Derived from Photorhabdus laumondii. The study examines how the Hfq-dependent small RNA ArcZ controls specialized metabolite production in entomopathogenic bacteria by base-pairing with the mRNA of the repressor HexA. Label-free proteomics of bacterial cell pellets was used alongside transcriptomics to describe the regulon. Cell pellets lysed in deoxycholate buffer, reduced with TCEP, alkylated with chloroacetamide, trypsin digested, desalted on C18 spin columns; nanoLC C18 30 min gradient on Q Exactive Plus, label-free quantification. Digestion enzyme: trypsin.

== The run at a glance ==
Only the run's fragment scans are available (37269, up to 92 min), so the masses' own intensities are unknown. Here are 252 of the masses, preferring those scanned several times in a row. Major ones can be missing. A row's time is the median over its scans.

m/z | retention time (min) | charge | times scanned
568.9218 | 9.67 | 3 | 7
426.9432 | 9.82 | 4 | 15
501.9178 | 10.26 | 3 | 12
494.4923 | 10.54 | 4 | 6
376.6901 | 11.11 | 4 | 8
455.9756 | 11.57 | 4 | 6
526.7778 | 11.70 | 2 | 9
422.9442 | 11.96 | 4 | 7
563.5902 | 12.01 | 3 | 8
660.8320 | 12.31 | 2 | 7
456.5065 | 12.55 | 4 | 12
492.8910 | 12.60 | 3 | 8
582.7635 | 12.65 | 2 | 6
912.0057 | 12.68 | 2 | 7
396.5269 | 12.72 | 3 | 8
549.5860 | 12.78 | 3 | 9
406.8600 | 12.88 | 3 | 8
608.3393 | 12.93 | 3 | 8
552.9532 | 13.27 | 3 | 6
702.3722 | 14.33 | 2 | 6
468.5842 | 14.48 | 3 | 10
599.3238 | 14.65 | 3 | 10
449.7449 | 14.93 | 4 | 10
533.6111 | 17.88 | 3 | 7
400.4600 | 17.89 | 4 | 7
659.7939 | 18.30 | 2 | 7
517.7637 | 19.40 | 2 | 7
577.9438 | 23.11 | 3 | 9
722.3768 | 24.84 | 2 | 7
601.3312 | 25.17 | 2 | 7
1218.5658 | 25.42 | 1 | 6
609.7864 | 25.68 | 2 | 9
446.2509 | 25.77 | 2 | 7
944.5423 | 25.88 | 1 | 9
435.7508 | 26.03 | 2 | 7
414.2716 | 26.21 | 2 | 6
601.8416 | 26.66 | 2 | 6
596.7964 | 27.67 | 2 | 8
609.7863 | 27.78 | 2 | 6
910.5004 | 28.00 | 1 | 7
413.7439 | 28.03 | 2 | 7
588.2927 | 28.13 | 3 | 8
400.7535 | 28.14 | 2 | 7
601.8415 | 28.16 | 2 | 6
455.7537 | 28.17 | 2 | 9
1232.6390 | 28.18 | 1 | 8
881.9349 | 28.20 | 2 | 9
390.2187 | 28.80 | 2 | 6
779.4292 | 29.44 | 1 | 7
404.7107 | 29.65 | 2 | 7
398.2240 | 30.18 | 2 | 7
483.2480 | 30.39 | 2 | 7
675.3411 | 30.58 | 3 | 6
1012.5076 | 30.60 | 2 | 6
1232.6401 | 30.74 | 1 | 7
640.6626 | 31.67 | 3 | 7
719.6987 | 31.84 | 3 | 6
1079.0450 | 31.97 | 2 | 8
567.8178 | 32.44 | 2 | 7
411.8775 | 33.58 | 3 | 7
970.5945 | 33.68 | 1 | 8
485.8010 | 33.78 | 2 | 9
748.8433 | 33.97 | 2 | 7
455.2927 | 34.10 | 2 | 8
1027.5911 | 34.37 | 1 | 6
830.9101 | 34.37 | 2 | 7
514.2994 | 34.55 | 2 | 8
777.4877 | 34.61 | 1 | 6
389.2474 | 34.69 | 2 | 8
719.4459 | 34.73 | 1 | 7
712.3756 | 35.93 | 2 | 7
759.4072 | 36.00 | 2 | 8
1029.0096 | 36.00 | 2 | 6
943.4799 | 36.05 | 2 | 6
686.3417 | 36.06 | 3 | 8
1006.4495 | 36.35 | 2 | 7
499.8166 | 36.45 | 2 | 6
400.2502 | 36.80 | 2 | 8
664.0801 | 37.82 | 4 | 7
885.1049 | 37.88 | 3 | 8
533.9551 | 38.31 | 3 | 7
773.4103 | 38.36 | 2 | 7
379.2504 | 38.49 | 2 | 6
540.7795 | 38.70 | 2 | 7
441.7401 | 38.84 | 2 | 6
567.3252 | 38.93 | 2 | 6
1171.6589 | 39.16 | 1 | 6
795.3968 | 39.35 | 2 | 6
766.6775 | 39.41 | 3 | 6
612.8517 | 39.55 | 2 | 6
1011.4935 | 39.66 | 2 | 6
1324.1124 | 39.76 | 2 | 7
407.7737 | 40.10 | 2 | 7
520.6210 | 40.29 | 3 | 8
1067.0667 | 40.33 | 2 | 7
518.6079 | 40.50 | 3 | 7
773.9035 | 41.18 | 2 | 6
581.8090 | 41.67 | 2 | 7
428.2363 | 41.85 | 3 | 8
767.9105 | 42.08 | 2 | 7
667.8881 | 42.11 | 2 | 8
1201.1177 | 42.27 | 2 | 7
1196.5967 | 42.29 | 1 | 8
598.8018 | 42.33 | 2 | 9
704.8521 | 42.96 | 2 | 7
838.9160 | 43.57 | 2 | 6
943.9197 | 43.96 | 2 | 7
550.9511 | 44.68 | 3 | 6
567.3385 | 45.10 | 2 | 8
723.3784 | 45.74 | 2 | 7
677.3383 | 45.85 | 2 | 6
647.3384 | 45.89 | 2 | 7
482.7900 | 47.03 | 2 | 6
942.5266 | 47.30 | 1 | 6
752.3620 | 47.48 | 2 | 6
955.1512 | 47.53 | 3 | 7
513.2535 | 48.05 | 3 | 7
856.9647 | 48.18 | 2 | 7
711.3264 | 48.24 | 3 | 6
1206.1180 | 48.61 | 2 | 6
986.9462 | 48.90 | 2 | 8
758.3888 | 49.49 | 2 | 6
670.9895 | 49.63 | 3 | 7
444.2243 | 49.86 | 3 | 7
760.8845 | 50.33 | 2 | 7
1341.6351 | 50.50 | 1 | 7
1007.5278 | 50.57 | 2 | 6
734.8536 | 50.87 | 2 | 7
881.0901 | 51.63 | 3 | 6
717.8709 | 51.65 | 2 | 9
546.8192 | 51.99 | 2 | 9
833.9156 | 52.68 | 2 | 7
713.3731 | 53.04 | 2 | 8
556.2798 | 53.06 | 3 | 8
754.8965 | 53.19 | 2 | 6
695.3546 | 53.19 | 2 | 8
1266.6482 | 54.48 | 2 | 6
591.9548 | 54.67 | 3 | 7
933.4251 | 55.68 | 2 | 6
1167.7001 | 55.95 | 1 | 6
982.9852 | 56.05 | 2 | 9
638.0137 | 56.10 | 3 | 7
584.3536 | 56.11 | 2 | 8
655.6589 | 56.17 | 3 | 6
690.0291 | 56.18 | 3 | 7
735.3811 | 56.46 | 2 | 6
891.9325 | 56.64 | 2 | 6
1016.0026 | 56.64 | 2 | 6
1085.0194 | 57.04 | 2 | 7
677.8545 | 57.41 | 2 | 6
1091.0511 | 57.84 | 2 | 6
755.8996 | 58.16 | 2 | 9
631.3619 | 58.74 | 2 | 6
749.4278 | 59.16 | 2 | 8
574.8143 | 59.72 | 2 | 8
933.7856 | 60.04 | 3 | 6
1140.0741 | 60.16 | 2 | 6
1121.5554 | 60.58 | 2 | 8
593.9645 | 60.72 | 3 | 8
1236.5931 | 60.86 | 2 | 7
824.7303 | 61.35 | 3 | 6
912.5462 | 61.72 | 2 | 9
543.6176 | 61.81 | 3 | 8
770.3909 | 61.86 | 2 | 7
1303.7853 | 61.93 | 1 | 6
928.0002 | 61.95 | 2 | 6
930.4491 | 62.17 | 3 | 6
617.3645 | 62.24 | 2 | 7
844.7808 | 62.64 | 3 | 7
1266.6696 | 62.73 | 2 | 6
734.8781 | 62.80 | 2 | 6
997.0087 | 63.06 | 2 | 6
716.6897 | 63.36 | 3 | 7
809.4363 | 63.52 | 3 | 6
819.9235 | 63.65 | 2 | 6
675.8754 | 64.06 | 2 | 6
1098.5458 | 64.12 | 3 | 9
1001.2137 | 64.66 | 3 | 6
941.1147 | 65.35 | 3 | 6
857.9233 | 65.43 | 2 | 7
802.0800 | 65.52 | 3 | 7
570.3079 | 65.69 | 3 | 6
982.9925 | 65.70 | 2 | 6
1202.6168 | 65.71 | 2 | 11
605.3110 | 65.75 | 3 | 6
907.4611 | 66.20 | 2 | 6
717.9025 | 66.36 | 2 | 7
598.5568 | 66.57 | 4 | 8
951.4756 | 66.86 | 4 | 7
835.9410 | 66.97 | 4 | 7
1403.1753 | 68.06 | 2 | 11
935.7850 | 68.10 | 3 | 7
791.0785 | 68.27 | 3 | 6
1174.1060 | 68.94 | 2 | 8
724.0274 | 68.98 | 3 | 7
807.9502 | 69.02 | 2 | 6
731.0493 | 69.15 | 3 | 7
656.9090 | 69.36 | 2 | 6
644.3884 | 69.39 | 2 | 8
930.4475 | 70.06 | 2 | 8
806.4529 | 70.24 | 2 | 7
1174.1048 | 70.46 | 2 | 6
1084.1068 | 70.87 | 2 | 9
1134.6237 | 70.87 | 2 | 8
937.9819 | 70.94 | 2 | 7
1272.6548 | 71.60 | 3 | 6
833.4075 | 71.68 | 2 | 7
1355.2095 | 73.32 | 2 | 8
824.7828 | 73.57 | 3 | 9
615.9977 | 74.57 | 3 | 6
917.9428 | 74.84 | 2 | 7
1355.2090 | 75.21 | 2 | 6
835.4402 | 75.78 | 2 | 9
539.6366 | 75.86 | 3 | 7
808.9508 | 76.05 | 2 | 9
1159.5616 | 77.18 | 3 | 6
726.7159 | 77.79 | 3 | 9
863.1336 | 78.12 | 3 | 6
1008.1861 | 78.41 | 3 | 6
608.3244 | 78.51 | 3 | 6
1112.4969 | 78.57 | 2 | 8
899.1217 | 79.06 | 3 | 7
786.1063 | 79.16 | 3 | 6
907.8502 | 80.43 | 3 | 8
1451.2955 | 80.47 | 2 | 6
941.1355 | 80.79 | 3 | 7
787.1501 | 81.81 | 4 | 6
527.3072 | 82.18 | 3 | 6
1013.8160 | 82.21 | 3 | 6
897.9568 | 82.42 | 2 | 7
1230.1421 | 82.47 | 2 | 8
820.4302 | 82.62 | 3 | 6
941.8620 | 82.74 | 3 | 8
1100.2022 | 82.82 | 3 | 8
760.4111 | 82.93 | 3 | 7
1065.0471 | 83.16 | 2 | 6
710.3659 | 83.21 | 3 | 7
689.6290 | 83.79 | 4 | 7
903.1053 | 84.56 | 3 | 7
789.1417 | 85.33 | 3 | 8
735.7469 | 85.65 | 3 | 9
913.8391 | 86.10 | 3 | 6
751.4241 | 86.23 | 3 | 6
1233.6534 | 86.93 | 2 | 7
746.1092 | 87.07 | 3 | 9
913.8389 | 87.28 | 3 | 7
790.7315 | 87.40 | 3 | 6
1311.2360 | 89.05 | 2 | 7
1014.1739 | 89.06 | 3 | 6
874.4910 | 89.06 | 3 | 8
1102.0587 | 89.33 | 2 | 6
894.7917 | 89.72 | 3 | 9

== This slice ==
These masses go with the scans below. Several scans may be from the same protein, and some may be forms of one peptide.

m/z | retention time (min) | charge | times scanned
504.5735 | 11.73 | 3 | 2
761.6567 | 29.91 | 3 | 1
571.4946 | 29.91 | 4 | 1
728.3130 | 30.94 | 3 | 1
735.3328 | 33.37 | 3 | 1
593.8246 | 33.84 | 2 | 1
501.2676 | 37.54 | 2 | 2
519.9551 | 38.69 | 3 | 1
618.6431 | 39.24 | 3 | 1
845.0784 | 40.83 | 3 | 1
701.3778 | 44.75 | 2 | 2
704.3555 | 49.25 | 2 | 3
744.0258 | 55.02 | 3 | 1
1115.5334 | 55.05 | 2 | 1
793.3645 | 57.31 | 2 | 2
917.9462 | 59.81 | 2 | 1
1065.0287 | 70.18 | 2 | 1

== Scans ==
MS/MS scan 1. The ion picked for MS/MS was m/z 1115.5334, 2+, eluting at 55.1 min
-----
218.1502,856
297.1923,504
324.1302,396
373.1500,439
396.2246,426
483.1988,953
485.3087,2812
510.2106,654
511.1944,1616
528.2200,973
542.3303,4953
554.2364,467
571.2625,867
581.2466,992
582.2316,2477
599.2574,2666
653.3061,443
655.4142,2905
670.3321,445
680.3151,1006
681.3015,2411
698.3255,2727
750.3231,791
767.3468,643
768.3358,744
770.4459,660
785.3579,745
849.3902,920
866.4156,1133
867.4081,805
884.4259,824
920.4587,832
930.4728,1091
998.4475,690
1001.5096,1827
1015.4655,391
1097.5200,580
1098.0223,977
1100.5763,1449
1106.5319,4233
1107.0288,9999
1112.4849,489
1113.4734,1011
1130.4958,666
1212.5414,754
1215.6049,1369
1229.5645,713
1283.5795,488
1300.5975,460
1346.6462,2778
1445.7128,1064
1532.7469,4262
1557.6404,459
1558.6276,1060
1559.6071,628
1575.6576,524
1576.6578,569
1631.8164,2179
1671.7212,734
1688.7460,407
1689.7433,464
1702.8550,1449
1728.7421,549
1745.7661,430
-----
Peak identities:
218.15	y2
485.31	y5
542.33	y6
655.41	y7
770.45	y8
930.47	y9
1001.51	y10
1100.58	y11
1215.60	y12
1346.65	y13
1445.71	y14
1532.75	y15
1631.82	y16
1702.86	y17
920.46	y18^2+
528.22	b4
599.26	b5
698.33	b6
785.36	b7
884.43	b8
1015.47	b9
1130.50	b10
1229.56	b11
1300.60	b12
1575.66	b14
1688.75	b15
1745.77	b16
373.15	b3-18
510.21	b4-18
511.19	b4-17
581.25	b5-18
582.23	b5-17
680.32	b6-18
681.30	b6-17
767.35	b7-18
768.34	b7-17
866.42	b8-18
867.41	b8-17
998.45	b9-17
1112.48	b10-18
1113.47	b10-17
1212.54	b11-17
1283.58	b12-17
1557.64	b14-18
1558.63	b14-17
1671.72	b15-17
1728.74	b16-17
571.26	a5
670.33	a6
1106.53	precursor-18^2+
1107.03	precursor-17^2+
324.13	DHA internal
1559.61	b14-17 iso1
1576.66	b14 iso1
1689.74	b15 iso1
Candidate: QFDHAVSVMDVAC(cam)DIGPGLAK (confidence 99%)
From: Threonine--tRNA ligase (thrS, Q7N3P6)

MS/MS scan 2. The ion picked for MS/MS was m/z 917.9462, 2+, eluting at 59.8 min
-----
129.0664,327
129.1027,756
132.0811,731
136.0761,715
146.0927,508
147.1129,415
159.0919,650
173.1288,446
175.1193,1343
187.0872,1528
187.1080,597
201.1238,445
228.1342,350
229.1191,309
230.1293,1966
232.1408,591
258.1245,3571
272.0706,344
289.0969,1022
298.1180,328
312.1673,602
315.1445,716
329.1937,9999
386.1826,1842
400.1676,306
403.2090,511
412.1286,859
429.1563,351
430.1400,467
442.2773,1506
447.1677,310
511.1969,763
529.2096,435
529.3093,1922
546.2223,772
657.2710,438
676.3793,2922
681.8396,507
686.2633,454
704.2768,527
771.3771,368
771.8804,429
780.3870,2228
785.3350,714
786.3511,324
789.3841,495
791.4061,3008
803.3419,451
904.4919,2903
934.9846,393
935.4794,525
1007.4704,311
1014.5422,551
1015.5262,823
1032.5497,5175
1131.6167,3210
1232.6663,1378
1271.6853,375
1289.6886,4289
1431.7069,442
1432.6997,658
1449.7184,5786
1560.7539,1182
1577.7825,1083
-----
Peak identities:
175.12	y1
232.14	y2
329.19	y3
442.28	y4
529.31	y5
676.38	y6
791.41	y7
904.49	y8
1032.55	y9
1131.62	y10
1232.67	y11
1289.69	y12
1449.72	y13
1577.78	y14
258.12	b2
386.18	b3
704.28	b6
312.17	y3-17
1014.54	y9-18
1015.53	y9-17
1271.69	y12-18
1431.71	y13-18
1432.70	y13-17
1560.75	y14-17
780.39	y14-18^2+
785.34	b7-18
230.13	a2
173.13	TV-28 internal
201.12	TV internal
228.13	VQ internal
229.12	LD internal
289.10	QC(cam) internal
315.14	WQ internal
447.17	QC(cam)GT internal
159.09	immonium W
786.35	b7-18 iso1
Candidate: AWQC(cam)GTVQLDFSLPGR (confidence 99%)
From: Threonine--tRNA ligase (thrS, Q7N3P6)

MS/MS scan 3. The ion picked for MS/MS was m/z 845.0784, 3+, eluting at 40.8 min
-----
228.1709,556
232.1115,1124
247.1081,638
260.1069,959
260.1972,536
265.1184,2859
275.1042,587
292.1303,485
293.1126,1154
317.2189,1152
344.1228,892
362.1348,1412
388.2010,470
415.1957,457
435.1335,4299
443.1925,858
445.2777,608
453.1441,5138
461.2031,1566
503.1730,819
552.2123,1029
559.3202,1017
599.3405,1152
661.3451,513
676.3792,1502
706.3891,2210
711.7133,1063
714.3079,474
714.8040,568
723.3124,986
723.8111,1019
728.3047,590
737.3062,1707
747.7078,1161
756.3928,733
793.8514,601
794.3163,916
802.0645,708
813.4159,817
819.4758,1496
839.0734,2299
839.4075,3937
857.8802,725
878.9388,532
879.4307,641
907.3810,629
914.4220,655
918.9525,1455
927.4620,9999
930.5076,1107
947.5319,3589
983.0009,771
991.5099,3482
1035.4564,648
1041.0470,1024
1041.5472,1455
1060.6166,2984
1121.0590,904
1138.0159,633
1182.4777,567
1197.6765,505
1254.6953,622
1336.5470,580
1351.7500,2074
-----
Peak identities:
260.20	y2
317.22	y3
445.28	y4
559.32	y5
706.39	y6
819.48	y7
947.53	y8
1060.62	y9
1197.68	y10
599.34	y10^2+
1254.70	y11
1351.75	y12
676.38	y12^2+
756.39	y13^2+
813.42	y14^2+
878.94	y15^2+
927.46	y16^2+
991.51	y17^2+
1041.05	y18^2+
1121.06	y19^2+
747.71	y19^3+
802.06	y20^3+
293.11	b2
453.14	b3
552.21	b4
1182.48	b9
1336.55	b11
737.31	b12^2+
793.85	b13^2+
857.88	b14^2+
914.42	b15^2+
930.51	y8-17
918.95	y16-17^2+
983.00	y17-17^2+
275.10	b2-18
435.13	b3-18
728.30	b12-18^2+
265.12	a2
839.07	precursor-18^3+
839.41	precursor-17^3+
228.17	VK internal
232.11	C(cam)V-28 internal
260.11	C(cam)V internal
388.20	C(cam)VK internal
503.17	PMNC(cam) internal
879.43	y15^2+ iso1
1041.55	y18^2+ iso1
Candidate: EYC(cam)VKPMNC(cam)PGHIQIFNQGLK (confidence 99%)
From: Threonine--tRNA ligase (thrS, Q7N3P6)

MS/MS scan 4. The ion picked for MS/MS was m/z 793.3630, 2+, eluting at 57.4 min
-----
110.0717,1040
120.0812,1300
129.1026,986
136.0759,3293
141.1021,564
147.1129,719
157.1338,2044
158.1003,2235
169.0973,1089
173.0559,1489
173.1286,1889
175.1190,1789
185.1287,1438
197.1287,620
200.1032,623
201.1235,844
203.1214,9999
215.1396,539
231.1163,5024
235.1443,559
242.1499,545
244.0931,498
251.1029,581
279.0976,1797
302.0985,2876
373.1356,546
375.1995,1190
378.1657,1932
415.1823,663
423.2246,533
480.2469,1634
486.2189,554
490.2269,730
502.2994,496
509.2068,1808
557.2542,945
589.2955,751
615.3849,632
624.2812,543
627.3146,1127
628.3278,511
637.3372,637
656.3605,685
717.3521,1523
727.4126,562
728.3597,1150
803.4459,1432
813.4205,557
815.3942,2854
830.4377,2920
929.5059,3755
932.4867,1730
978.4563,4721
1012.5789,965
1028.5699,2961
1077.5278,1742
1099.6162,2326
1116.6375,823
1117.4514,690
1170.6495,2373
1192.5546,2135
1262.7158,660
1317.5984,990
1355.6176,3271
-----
Peak identities:
147.11	y1
423.22	y3
480.25	y4
627.31	y5
728.36	y6
815.39	y7
978.46	y8
1077.53	y9
1192.55	y10
1355.62	y11
231.12	b2
509.21	b4
129.10	y1-18
203.12	a2
251.10	YS internal
279.10	YD internal
378.17	VYD internal
120.08	immonium F
136.08	immonium Y
628.33	y5 iso1
Candidate: MVYDVYSTFGFEK (confidence 99%)
From: Threonine--tRNA ligase (thrS, Q7N3P6)
Probable second peptide in the scan: GDEIAAVVLQVDAER (2+), giving b2 173.06, y1 175.12, b3 302.10, y3 375.20, b4 415.18, b5 486.22, y4 490.23, b6 557.25, y5 589.30, y6 717.35, y7 830.44, y8 929.51, y9 1028.57, y10 1099.62, y11 1170.65

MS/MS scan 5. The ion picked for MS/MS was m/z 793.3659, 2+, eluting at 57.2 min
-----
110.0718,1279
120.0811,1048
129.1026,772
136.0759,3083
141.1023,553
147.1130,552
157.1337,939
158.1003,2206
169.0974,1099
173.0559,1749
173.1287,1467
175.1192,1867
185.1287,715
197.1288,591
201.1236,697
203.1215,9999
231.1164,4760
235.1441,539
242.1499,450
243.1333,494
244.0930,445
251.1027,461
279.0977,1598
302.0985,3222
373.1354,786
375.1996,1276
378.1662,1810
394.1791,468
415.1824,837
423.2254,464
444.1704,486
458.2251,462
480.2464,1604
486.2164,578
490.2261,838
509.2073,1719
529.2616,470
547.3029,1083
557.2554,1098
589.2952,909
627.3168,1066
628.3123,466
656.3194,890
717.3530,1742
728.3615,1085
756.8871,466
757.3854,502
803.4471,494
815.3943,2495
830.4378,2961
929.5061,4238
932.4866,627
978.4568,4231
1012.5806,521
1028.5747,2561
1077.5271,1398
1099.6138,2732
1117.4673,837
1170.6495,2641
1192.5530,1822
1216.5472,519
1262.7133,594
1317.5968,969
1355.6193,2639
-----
The same precursor as scan 4 and at about the same time. Shared peaks include that scan's y4, y5, y6, y7, y8, y9, y10 and y11.
Peak identities:
147.11	y1
423.23	y3
480.25	y4
627.32	y5
728.36	y6
815.39	y7
978.46	y8
1077.53	y9
1192.55	y10
1355.62	y11
231.12	b2
394.18	b3
509.21	b4
129.10	y1-18
203.12	a2
251.10	YS internal
279.10	YD internal
378.17	VYD internal
120.08	immonium F
136.08	immonium Y
628.31	y5 iso1
Candidate: MVYDVYSTFGFEK (confidence 99%)
From: Threonine--tRNA ligase (thrS, Q7N3P6)
Probable second peptide in the scan: GDEIAAVVLQVDAER (2+), giving b2 173.06, y1 175.12, b3 302.10, y3 375.20, b4 415.18, b5 486.22, y4 490.23, b6 557.26, y5 589.30, b7 656.32, y6 717.35, y7 830.44, y8 929.51, y9 1028.57, y10 1099.61, y11 1170.65

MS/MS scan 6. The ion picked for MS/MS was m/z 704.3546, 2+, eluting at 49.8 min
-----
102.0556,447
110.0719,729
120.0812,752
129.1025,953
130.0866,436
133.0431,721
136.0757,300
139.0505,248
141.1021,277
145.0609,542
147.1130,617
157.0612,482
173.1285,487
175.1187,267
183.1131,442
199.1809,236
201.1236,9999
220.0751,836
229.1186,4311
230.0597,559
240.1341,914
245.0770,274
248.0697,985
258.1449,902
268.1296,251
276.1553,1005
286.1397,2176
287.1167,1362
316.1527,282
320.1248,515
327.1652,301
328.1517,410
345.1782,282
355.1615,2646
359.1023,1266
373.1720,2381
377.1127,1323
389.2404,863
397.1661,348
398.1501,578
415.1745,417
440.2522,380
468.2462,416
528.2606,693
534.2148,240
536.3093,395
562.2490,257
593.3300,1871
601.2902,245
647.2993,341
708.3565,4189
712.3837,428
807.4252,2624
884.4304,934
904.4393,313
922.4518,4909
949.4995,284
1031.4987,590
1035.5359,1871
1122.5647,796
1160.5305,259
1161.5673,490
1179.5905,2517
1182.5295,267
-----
Peak identities:
147.11	y1
276.16	y2
389.24	y3
536.31	y4
593.33	y5
708.36	y6
807.43	y7
922.45	y8
1035.54	y9
1122.56	y10
1179.59	y11
229.12	b2
286.14	b3
373.17	b4
129.10	y1-18
130.09	y1-17
904.44	y8-18
268.13	b3-18
355.16	b4-18
468.25	b5-18
201.12	a2
258.14	a3
345.18	a4
145.06	GS internal
316.15	SID internal
320.12	N(deam)GF internal
102.06	immonium E
120.08	immonium F
Candidate: DLGSIDVN(deam)GFIEK (confidence 99%)
From: Threonine--tRNA ligase (thrS, Q7N3P6)

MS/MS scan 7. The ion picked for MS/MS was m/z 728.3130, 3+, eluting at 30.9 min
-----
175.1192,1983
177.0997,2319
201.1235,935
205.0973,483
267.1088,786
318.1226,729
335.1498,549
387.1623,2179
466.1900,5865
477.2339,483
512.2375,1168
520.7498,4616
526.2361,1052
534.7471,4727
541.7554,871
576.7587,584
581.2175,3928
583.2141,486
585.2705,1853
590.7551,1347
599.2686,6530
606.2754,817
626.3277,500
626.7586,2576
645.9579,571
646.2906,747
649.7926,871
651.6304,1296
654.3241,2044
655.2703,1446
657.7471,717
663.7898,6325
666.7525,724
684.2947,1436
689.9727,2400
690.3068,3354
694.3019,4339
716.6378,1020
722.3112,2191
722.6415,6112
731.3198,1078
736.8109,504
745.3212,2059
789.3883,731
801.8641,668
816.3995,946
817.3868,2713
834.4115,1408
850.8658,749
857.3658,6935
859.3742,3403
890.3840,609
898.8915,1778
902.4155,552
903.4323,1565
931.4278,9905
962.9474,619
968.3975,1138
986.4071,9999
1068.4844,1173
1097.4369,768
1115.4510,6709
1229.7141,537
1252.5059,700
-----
Peak identities:
175.12	y1
335.15	y2
466.19	y3
581.22	y4
694.30	y5
857.37	y6
986.41	y7
1115.45	y8
1252.51	y9
626.76	y9^2+
898.89	y14^2+
651.63	y15^3+
689.97	y16^3+
387.16	b3
654.32	b6
817.39	b7
931.43	b8
1068.48	b9
534.75	b9^2+
599.27	b10^2+
663.79	b11^2+
745.32	b12^2+
801.86	b13^2+
859.37	b14^2+
318.12	y2-17
968.40	y7-18
1097.44	y8-18
890.38	y14-17^2+
526.24	b9-17^2+
590.76	b10-17^2+
655.27	b11-17^2+
736.81	b12-17^2+
850.87	b14-17^2+
626.33	a6
789.39	a7
903.43	a8
722.31	precursor-18^3+
722.64	precursor-17^3+
267.11	HE internal
690.31	y16^3+ iso1
Candidate: DDRPGLYNHEEYIDMC(cam)R (confidence 99%)
From: Threonine--tRNA ligase (thrS, Q7N3P6)

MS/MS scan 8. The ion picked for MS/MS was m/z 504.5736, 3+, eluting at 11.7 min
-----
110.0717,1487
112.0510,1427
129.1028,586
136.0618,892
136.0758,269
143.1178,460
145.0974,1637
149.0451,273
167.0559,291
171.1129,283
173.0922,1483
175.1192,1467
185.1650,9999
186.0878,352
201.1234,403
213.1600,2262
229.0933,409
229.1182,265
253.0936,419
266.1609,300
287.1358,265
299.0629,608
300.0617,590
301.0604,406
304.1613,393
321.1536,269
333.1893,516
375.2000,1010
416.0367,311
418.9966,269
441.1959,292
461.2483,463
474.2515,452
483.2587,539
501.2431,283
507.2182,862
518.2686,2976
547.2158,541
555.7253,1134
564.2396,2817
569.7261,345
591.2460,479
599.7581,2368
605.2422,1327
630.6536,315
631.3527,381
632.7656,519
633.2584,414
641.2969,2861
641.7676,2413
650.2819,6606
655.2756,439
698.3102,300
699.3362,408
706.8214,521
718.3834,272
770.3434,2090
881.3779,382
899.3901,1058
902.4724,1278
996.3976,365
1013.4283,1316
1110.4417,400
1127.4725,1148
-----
Peak identities:
175.12	y1
304.16	y2
375.20	y3
641.30	y5
321.15	y5^2+
770.34	y6
899.39	y7
1013.43	y8
507.22	y8^2+
1127.47	y9
564.24	y9^2+
599.76	y10^2+
650.28	y11^2+
706.82	y12^2+
213.16	b2
287.14	y2-17
881.38	y7-18
441.20	y7-18^2+
996.40	y8-17
1110.44	y9-17
555.73	y9-17^2+
591.25	y10-17^2+
641.77	y11-17^2+
698.31	y12-17^2+
185.17	a2
145.10	TA-28 internal
173.09	TA internal
186.09	AN internal
229.09	NN internal
110.07	immonium H
Candidate: VITANNEEHEAER (confidence 99%)
From: ATP-dependent DNA helicase Rep (rep, A0A6L9JIG8)

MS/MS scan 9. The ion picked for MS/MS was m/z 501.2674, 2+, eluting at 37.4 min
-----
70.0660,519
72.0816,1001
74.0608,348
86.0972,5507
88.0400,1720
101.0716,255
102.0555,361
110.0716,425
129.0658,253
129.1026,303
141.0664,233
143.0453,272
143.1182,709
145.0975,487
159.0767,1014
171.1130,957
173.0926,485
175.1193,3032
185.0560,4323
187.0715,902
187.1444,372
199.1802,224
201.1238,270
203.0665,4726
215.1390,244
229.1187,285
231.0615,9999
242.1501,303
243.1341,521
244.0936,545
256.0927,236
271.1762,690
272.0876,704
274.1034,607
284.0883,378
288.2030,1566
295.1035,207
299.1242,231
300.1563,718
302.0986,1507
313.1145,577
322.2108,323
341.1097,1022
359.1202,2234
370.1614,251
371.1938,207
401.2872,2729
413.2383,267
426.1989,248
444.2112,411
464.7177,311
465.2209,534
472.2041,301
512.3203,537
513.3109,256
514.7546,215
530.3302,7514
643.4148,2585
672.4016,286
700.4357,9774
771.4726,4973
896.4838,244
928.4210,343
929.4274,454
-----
Peak identities:
175.12	y1
288.20	y2
401.29	y3
530.33	y4
643.41	y5
322.21	y5^2+
700.44	y6
771.47	y7
231.06	b2
302.10	b3
359.12	b4
472.20	b5
271.18	y2-17
512.32	y4-18
284.09	b3-18
341.11	b4-18
88.04	a1
203.07	a2
274.10	a3
444.21	a5
101.07	AG-28 internal
129.07	AG internal
143.12	GL-28 internal
159.08	DA-28 internal
171.11	GL internal
187.07	DA internal
215.14	LE-28 internal
242.15	AGL internal
243.13	LE internal
244.09	DAG internal
300.16	GLE internal
371.19	AGLE internal
413.24	GLEI internal
86.10	immonium L/I
102.06	immonium E
Candidate: DDAGLEIIR (confidence 99%)
From: Threonine--tRNA ligase (thrS, Q7N3P6)

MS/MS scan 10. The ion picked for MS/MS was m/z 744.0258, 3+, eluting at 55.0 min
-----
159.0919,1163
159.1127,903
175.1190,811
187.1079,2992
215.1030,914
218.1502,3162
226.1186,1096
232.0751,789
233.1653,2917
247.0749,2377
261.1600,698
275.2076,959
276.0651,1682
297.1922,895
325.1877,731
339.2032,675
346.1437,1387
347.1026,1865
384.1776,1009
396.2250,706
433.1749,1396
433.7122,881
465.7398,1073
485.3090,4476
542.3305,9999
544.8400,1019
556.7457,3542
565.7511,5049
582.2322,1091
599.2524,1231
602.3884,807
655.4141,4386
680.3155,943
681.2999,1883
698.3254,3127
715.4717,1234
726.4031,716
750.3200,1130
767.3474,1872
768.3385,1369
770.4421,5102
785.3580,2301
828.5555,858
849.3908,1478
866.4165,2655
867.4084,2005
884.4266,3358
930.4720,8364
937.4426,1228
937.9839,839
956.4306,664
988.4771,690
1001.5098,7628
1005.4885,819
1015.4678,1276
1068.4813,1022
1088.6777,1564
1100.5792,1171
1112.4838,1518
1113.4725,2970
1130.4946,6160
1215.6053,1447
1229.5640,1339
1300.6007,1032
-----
Same neutral mass as scan 1, at another charge and at about the same time. Recurring here: scan 1's y5, y6, y7, y8, y9, y10, y11 and y12.
Peak identities:
218.15	y2
485.31	y5
542.33	y6
655.41	y7
770.44	y8
930.47	y9
465.74	y9^2+
1001.51	y10
1100.58	y11
1215.61	y12
599.25	b5
698.33	b6
785.36	b7
884.43	b8
1015.47	b9
1130.49	b10
565.75	b10^2+
1229.56	b11
1300.60	b12
582.23	b5-17
680.32	b6-18
681.30	b6-17
767.35	b7-18
768.34	b7-17
384.18	b7-18^2+
866.42	b8-18
867.41	b8-17
433.71	b8-18^2+
1112.48	b10-18
1113.47	b10-17
556.75	b10-18^2+
159.11	VS-28 internal
187.11	VS internal
215.10	DV internal
232.08	AC(cam) internal
247.07	MD internal
276.07	C(cam)D internal
325.19	IGPG internal
339.20	PGLA internal
346.14	VMD internal
347.10	AC(cam)D internal
433.17	SVMD internal
Candidate: QFDHAVSVMDVAC(cam)DIGPGLAK (confidence 99%)
From: Threonine--tRNA ligase (thrS, Q7N3P6)

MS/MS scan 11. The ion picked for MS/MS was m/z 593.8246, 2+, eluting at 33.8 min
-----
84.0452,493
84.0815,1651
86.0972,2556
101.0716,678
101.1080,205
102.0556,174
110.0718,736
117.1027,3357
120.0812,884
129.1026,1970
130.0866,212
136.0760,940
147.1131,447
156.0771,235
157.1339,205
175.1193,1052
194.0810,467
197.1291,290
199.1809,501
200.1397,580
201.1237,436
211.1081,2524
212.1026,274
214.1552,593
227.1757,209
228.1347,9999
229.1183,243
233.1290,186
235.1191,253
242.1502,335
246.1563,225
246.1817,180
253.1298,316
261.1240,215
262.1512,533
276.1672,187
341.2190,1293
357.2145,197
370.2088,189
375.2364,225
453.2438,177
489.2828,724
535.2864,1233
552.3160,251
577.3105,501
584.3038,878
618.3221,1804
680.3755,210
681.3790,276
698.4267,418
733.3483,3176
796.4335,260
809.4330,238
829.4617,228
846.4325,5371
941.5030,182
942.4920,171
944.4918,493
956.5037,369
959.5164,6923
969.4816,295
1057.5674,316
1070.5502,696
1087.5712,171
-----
Peak identities:
175.12	y1
262.15	y2
375.24	y3
489.28	y4
618.32	y5
733.35	y6
846.43	y7
959.52	y8
1087.57	y9
228.13	b2
341.22	b3
941.50	y8-18
942.49	y8-17
1070.55	y9-17
535.29	y9-18^2+
211.11	b2-17
200.14	a2
199.18	IL-28 internal
201.12	IS internal
214.16	QI-28 internal
227.18	IL internal
229.12	LD internal
242.15	QI internal
84.05	immonium E-18
86.10	immonium L/I
101.07	immonium Q
102.06	immonium E
Candidate: VQILDENISR (confidence 99%)
From: Threonine--tRNA ligase (thrS, Q7N3P6)
Probable second peptide in the scan: KLDMPNLQVK (2+), giving y1 147.11, y2 246.18, b3 357.21, y6 698.43, y7 829.46, y8 944.49, y9 1057.57

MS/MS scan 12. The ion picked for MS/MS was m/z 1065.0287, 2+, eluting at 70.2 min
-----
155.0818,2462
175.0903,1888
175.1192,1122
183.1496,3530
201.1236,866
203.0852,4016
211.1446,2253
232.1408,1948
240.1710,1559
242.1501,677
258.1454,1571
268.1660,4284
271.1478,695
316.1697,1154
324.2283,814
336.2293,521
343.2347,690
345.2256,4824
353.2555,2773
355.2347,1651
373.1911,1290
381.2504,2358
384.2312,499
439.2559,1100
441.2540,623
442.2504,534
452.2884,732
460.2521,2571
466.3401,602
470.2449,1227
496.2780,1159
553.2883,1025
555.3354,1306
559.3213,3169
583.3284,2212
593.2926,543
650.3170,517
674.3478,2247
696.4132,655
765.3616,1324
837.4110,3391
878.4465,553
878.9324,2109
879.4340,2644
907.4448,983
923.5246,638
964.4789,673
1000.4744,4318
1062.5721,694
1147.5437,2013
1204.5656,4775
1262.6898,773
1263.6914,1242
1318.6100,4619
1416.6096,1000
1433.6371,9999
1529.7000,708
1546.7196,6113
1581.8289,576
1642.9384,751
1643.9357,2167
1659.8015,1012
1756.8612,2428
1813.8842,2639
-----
Peak identities:
175.12	y1
232.14	y2
345.23	y3
460.25	y4
559.32	y5
674.35	y6
837.41	y7
1000.47	y8
1147.54	y9
1204.57	y10
1318.61	y11
1433.64	y12
1546.72	y13
1659.80	y14
1756.86	y15
878.93	y15^2+
1813.88	y16
907.44	y16^2+
203.09	b2
316.17	b3
373.19	b4
470.24	b5
583.33	b6
696.41	b7
1416.61	y12-17
1529.70	y13-17
175.09	a2
442.25	a5
555.34	a6
155.08	GP internal
183.15	PI-28 internal
211.14	PI internal
242.15	AIG internal
268.17	IGP internal
324.23	PII internal
381.25	IGPI internal
439.26	PIID internal
879.43	y15^2+ iso1
Candidate: MAIGPIIDNGFYYDVDLGR (confidence 99%)
From: Threonine--tRNA ligase (thrS, Q7N3P6)

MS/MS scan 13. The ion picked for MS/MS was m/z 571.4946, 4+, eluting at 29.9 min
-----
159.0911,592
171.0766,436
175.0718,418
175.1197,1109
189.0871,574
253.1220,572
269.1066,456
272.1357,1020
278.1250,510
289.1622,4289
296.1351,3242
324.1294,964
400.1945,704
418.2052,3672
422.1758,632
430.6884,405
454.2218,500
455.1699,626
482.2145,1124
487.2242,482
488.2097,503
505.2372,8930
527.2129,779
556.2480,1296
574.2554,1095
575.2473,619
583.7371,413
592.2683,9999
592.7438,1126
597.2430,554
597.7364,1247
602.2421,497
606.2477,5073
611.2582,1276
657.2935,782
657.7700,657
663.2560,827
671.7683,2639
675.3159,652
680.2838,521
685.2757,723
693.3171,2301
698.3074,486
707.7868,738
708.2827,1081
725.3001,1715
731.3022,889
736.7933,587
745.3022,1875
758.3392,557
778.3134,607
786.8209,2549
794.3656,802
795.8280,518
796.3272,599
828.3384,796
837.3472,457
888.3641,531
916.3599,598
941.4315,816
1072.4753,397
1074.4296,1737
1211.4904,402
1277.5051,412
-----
Peak identities:
175.12	y1
289.16	y2
418.21	y3
505.24	y4
253.12	y4^2+
592.27	y5
693.32	y6
794.37	y7
941.43	y8
1072.48	y9
698.31	y12^2+
296.14	b3
482.21	b4
611.26	b5
725.30	b6
888.36	b7
1074.43	b9
1211.49	b10
606.25	b10^2+
671.77	b11^2+
745.30	b12^2+
795.83	b13^2+
272.14	y2-17
400.19	y3-18
487.22	y4-18
488.21	y4-17
574.26	y5-18
575.25	y5-17
828.34	y14-17^2+
278.13	b3-18
597.24	b10-18^2+
597.74	b10-17^2+
736.79	b12-17^2+
786.82	b13-18^2+
837.35	b14-18^2+
454.22	a4
171.08	TS-18 internal
175.07	SS internal
189.09	TS internal
269.11	HM internal
324.13	GEH internal
455.17	GEHM internal
159.09	immonium W
796.33	b13^2+ iso1
Candidate: TGHWENYGEHMFTTSSENR (confidence 99%)
From: Threonine--tRNA ligase (thrS, Q7N3P6)

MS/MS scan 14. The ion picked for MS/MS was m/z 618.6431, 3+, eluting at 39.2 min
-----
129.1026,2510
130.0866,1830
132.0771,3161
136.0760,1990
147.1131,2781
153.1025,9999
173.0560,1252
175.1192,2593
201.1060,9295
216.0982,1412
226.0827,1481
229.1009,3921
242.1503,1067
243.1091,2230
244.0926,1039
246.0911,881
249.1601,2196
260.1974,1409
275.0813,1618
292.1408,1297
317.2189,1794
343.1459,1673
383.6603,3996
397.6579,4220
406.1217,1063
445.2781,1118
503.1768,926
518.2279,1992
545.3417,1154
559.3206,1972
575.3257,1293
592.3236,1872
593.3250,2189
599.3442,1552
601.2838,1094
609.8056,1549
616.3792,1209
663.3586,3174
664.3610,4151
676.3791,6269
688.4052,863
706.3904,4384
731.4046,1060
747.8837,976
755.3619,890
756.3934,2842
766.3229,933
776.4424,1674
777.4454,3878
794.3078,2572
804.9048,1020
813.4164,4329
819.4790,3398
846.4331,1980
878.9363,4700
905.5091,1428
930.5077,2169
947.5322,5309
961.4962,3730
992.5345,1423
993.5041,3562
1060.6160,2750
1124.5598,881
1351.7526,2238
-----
Compared with scan 3, this peptide measures about 679.31 Da lighter. Shared peaks include scan 3's y8, y9, y10^2+, y12, y12^2+, y13^2+, y14^2+ and y15^2+. Shifted by that mass, divided by the ion's charge: scan 3's b9 to 503.18 (b4 here), b12^2+ to 397.66 (b7^2+ here), b14^2+ to 518.23 (b9^2+ here).
Peak identities:
147.11	y1
260.20	y2
317.22	y3
445.28	y4
559.32	y5
706.39	y6
819.48	y7
947.53	y8
1060.62	y9
599.34	y10^2+
1351.75	y12
676.38	y12^2+
756.39	y13^2+
813.42	y14^2+
878.94	y15^2+
229.10	b2
343.15	b3
503.18	b4
794.31	b7
397.66	b7^2+
518.23	b9^2+
129.10	y1-18
130.09	y1-17
930.51	y8-17
747.88	y13-17^2+
804.90	y14-17^2+
201.11	a2
766.32	a7
242.15	IQ internal
243.11	NQ internal
246.09	MN internal
275.08	NC(cam) internal
292.14	PGH internal
406.12	MNC(cam) internal
Candidate: PMNC(cam)PGHIQIFNQGLK (confidence 99%)
From: Threonine--tRNA ligase (thrS, Q7N3P6)

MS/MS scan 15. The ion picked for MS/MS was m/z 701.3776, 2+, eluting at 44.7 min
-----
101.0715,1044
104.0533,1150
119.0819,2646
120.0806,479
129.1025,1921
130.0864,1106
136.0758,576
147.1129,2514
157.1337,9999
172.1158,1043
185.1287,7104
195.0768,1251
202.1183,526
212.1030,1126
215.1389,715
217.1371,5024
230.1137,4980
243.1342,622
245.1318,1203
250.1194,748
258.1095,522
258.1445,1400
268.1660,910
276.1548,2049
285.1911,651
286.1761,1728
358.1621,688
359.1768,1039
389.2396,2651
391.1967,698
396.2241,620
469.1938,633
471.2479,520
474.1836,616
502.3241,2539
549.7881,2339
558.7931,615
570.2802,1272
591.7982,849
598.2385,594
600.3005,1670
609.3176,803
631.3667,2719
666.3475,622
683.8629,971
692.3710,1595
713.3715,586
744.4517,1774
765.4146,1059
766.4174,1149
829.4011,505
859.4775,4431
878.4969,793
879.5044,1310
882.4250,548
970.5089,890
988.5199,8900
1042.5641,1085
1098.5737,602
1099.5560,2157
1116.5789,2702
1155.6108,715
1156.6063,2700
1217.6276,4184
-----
Peak identities:
147.11	y1
276.15	y2
389.24	y3
502.32	y4
631.37	y5
744.45	y6
859.48	y7
988.52	y8
1116.58	y9
558.79	y9^2+
1217.63	y10
609.32	y10^2+
185.13	b2
286.18	b3
129.10	y1-18
130.09	y1-17
258.14	y2-18
970.51	y8-18
1098.57	y9-18
1099.56	y9-17
549.79	y9-18^2+
268.17	b3-18
396.22	b4-18
882.43	b8-18
157.13	a2
692.37	precursor-18^2+
202.12	TQ-28 internal
212.10	TQ-18 internal
215.14	LT internal
230.11	TQ internal
243.13	IE internal
258.11	QE internal
358.16	EDI internal
471.25	DIEL internal
474.18	TQED internal
101.07	immonium Q
Candidate: ALTQEDIELLEK (confidence 99%)
From: Threonine--tRNA ligase (thrS, Q7N3P6)
Probable second peptide in the scan: MINYLVDEFKK (2+), giving b2 245.13, b3 359.18, y5 666.35, y6 765.41, y7 878.50, y9 1155.61

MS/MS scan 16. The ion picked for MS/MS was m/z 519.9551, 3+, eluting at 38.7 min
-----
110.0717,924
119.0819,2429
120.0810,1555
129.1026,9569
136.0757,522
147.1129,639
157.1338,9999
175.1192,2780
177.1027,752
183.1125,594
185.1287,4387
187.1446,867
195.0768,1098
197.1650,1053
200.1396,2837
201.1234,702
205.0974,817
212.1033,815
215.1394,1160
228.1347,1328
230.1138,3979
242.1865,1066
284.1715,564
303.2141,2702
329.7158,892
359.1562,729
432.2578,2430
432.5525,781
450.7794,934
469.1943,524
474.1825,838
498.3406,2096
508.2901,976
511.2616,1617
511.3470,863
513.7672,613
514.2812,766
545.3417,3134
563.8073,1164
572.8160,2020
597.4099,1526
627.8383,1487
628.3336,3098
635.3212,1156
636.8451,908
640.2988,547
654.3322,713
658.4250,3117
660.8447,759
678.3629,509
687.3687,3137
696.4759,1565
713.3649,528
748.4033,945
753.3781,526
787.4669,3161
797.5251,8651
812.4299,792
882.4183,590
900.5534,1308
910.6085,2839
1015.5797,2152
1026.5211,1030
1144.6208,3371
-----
Compared with scan 15, this peptide measures about 156.10 Da heavier. Shared peaks include scan 15's b2. Shifted by that mass: that scan's y1 to 303.21 (y2 here), y2 to 432.26 (y3 here), y3 to 545.34 (y4 here), y4 to 658.43 (y5 here), y5 to 787.47 (y6 here).
Peak identities:
175.12	y1
303.21	y2
432.26	y3
545.34	y4
658.43	y5
329.72	y5^2+
787.47	y6
900.55	y7
450.78	y7^2+
1015.58	y8
508.29	y8^2+
1144.62	y9
572.82	y9^2+
636.85	y10^2+
687.37	y11^2+
185.13	b2
563.81	y9-18^2+
627.84	y10-18^2+
628.33	y10-17^2+
678.36	y11-18^2+
640.30	b6-18
753.38	b7-18
882.42	b8-18
157.13	a2
514.28	precursor-17^3+
187.14	LT-28 internal
212.10	TQ-18 internal
215.14	LT internal
230.11	TQ internal
359.16	TQE internal
474.18	TQED internal
Candidate: ALTQEDIELLEKR (confidence 99%)
From: Threonine--tRNA ligase (thrS, Q7N3P6)
Probable second peptide in the scan: KITVVPILR (2+), giving b2 242.19, y4 498.34, y5 597.41, y6 696.48, y7 797.53, y8 910.61

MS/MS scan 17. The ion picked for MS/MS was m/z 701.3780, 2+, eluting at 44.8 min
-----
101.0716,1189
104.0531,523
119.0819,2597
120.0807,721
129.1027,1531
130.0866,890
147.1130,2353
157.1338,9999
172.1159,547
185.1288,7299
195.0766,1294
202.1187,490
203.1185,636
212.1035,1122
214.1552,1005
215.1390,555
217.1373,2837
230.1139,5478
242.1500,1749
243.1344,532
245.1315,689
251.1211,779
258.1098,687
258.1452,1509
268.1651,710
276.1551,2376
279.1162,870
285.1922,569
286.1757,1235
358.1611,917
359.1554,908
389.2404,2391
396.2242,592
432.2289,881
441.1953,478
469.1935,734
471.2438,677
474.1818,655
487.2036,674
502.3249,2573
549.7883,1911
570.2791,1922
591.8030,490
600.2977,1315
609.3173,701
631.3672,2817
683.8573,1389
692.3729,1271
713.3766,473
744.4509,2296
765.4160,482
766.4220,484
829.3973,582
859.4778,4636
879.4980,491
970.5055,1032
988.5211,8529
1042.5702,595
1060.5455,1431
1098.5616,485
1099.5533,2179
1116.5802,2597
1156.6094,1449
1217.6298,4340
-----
Same precursor as scan 15 and at about the same time. Recurring here: scan 15's y4, y5, y6, y7, y8, y9, y10 and y10^2+.
Peak identities:
147.11	y1
276.16	y2
389.24	y3
502.32	y4
631.37	y5
744.45	y6
859.48	y7
988.52	y8
1116.58	y9
1217.63	y10
609.32	y10^2+
185.13	b2
286.18	b3
129.10	y1-18
130.09	y1-17
258.15	y2-18
970.51	y8-18
1098.56	y9-18
1099.55	y9-17
549.79	y9-18^2+
268.17	b3-18
396.22	b4-18
157.13	a2
692.37	precursor-18^2+
202.12	TQ-28 internal
212.10	TQ-18 internal
215.14	LT internal
230.11	TQ internal
243.13	IE internal
258.11	QE internal
358.16	EDI internal
359.16	TQE internal
471.24	DIEL internal
474.18	TQED internal
487.20	EDIE internal
101.07	immonium Q
Candidate: ALTQEDIELLEK (confidence 99%)
From: Threonine--tRNA ligase (thrS, Q7N3P6)

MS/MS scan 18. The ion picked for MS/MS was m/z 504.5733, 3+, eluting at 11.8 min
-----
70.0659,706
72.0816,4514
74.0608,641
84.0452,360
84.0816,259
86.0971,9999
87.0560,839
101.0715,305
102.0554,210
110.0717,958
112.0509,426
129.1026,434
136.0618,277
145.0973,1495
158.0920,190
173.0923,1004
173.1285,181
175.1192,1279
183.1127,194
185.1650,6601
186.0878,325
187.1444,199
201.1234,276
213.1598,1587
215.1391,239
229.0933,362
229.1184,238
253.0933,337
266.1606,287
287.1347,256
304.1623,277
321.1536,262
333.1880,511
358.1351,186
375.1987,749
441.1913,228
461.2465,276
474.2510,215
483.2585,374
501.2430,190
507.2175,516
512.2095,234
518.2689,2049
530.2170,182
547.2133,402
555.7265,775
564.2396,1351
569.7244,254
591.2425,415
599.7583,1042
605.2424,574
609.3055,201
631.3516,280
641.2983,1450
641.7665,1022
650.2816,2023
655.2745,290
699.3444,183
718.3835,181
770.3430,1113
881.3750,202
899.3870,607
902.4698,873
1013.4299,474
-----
Same precursor as scan 8 and at about the same time. Shared peaks include that scan's y5^2+, y6, y7, y8, y8^2+, y9^2+, y10^2+ and y11^2+.
Peak identities:
175.12	y1
304.16	y2
375.20	y3
641.30	y5
321.15	y5^2+
770.34	y6
899.39	y7
1013.43	y8
507.22	y8^2+
564.24	y9^2+
599.76	y10^2+
650.28	y11^2+
213.16	b2
158.09	y1-17
287.13	y2-17
881.38	y7-18
441.19	y7-18^2+
555.73	y9-17^2+
591.24	y10-17^2+
641.77	y11-17^2+
185.17	a2
145.10	TA-28 internal
173.09	TA internal
186.09	AN internal
187.14	IT-28 internal
215.14	IT internal
229.09	NN internal
358.14	NNE internal
72.08	immonium V
74.06	immonium T
84.05	immonium E-18
86.10	immonium L/I
87.06	immonium N
102.06	immonium E
110.07	immonium H
Candidate: VITANNEEHEAER (confidence 99%)
From: ATP-dependent DNA helicase Rep (rep, A0A6L9JIG8)

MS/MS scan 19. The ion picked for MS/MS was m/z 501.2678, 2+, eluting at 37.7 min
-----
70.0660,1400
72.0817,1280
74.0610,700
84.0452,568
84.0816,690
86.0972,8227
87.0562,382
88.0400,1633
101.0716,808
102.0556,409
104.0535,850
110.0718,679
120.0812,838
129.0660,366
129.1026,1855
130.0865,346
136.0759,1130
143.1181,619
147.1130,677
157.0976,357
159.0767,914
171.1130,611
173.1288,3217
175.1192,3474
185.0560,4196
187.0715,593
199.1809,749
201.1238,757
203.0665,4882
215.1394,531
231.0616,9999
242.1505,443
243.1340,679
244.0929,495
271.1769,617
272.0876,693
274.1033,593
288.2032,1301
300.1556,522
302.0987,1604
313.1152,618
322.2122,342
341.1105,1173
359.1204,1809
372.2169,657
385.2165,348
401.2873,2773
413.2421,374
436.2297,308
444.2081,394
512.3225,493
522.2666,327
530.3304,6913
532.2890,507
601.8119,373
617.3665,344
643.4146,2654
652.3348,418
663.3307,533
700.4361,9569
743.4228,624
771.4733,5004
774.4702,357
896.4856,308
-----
The same precursor as scan 9 and at about the same time. Recurring here: scan 9's y1, y2, y3, y4, y5, y5^2+, y6 and y7.
Peak identities:
175.12	y1
288.20	y2
401.29	y3
530.33	y4
643.41	y5
322.21	y5^2+
700.44	y6
771.47	y7
231.06	b2
302.10	b3
359.12	b4
271.18	y2-17
512.32	y4-18
341.11	b4-18
88.04	a1
203.07	a2
274.10	a3
101.07	AG-28 internal
129.07	AG internal
143.12	GL-28 internal
159.08	DA-28 internal
171.11	GL internal
187.07	DA internal
215.14	LE-28 internal
242.15	AGL internal
243.13	LE internal
244.09	DAG internal
300.16	GLE internal
413.24	GLEI internal
84.05	immonium E-18
86.10	immonium L/I
102.06	immonium E
Candidate: DDAGLEIIR (confidence 99%)
From: Threonine--tRNA ligase (thrS, Q7N3P6)

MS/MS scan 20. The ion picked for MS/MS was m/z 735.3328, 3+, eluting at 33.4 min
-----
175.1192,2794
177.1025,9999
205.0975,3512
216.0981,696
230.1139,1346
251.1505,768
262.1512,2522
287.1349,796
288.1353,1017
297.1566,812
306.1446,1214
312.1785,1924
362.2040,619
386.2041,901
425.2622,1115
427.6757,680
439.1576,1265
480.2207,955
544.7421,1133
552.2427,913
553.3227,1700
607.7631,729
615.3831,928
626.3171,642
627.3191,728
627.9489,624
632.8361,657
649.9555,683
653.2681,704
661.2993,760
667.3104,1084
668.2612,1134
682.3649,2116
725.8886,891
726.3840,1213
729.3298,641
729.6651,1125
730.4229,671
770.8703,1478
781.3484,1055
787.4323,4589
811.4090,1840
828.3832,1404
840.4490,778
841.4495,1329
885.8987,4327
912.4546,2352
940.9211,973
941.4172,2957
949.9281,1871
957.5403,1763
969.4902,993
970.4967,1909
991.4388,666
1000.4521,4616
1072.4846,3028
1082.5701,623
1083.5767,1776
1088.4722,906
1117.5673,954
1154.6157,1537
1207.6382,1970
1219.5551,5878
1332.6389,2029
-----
Peak identities:
175.12	y1
312.18	y2
425.26	y3
553.32	y4
682.36	y5
811.41	y6
912.45	y7
1072.48	y8
1219.56	y9
1332.64	y10
770.87	y12^2+
828.38	y13^2+
885.90	y14^2+
949.93	y15^2+
1000.45	y16^2+
667.31	y16^3+
205.10	b2
306.14	b3
940.92	y15-18^2+
941.42	y15-17^2+
991.44	y16-18^2+
288.14	b3-18
427.68	b8-18^2+
177.10	a2
729.33	precursor-18^3+
729.67	precursor-17^3+
230.11	TQ internal
251.15	HI internal
439.16	DDAH internal
Candidate: GFTQDDAHIFC(cam)TEEQIHR (confidence 99%)
From: Threonine--tRNA ligase (thrS, Q7N3P6)
Probable second peptide in the scan: VSQALETLTYTNK (2+), giving y3 362.20, b4 386.20, y5 626.32, y7 840.45, y8 969.49, y9 1082.57, b11 1207.64

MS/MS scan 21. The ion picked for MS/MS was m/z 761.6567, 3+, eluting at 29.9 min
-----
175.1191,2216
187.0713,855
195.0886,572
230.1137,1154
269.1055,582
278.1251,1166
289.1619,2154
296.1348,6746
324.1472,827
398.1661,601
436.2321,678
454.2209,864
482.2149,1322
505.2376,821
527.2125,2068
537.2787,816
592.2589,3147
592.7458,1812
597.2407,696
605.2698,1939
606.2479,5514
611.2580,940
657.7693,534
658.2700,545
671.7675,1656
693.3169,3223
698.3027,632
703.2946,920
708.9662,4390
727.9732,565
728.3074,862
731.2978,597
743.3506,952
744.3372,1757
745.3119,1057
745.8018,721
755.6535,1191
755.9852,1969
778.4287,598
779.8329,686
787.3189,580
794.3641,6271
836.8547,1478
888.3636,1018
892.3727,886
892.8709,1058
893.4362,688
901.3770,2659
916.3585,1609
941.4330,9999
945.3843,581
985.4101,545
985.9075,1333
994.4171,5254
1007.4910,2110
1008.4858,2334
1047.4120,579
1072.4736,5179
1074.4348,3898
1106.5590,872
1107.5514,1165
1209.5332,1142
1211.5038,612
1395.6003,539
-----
Same neutral mass as scan 13, in a different charge state and at about the same time. Shared peaks include that scan's y1, y2, y4, y6, y7, y8, y9 and y12^2+.
Peak identities:
175.12	y1
289.16	y2
505.24	y4
693.32	y6
794.36	y7
941.43	y8
1072.47	y9
1209.53	y10
605.27	y10^2+
1395.60	y12
698.30	y12^2+
779.83	y13^2+
836.85	y14^2+
901.38	y15^2+
994.42	y16^2+
708.97	y17^3+
727.97	y18^3+
296.13	b3
482.21	b4
611.26	b5
888.36	b7
945.38	b8
1074.43	b9
606.25	b10^2+
671.77	b11^2+
892.37	y15-18^2+
892.87	y15-17^2+
985.41	y16-18^2+
985.91	y16-17^2+
278.13	b3-18
597.24	b10-18^2+
787.32	b13-17^2+
454.22	a4
755.65	precursor-18^3+
755.99	precursor-17^3+
195.09	GH internal
269.11	HM internal
324.15	HW internal
728.31	y18^3+ iso1
Candidate: TGHWENYGEHMFTTSSENR (confidence 99%)
From: Threonine--tRNA ligase (thrS, Q7N3P6)
Probable second peptide in the scan: GETQVNDQLTGFGR (2+), giving b2 187.07, y4 436.23, y5 537.28, y7 778.43, y8 893.44, y9 1007.49, y10 1106.56

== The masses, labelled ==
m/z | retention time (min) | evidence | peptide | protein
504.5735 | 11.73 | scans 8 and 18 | VITANNEEHEAER | rep
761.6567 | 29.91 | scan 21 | TGHWENYGEHMFTTSSENR | thrS
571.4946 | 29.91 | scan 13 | TGHWENYGEHMFTTSSENR | thrS
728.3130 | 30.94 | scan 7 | DDRPGLYNHEEYIDMC(cam)R | thrS
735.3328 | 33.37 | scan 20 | GFTQDDAHIFC(cam)TEEQIHR | thrS
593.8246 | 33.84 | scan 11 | VQILDENISR | thrS
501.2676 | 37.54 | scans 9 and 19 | DDAGLEIIR | thrS
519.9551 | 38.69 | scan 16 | ALTQEDIELLEKR | thrS
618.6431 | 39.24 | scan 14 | PMNC(cam)PGHIQIFNQGLK | thrS
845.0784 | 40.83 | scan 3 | EYC(cam)VKPMNC(cam)PGHIQIFNQGLK | thrS
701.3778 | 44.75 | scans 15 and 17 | ALTQEDIELLEK | thrS
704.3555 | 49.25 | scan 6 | DLGSIDVN(deam)GFIEK | thrS
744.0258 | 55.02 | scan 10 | QFDHAVSVMDVAC(cam)DIGPGLAK | thrS
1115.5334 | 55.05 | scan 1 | QFDHAVSVMDVAC(cam)DIGPGLAK | thrS
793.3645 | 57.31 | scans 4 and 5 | MVYDVYSTFGFEK | thrS
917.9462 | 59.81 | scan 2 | AWQC(cam)GTVQLDFSLPGR | thrS
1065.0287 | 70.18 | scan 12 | MAIGPIIDNGFYYDVDLGR | thrS

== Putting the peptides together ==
- Scans 1, 2, 3, 4, 5, 6, 7, 9, 10, 11, 12, 13, 14, 15, 16, 17, 19, 20 and 21: 14 peptides of Threonine--tRNA ligase (thrS, Q7N3P6). These scans cover residues 13-33, 64-72, 92-123, 157-183, 307-346, 378-395, 403-415, 477-492 and 615-627 of its 642 residues.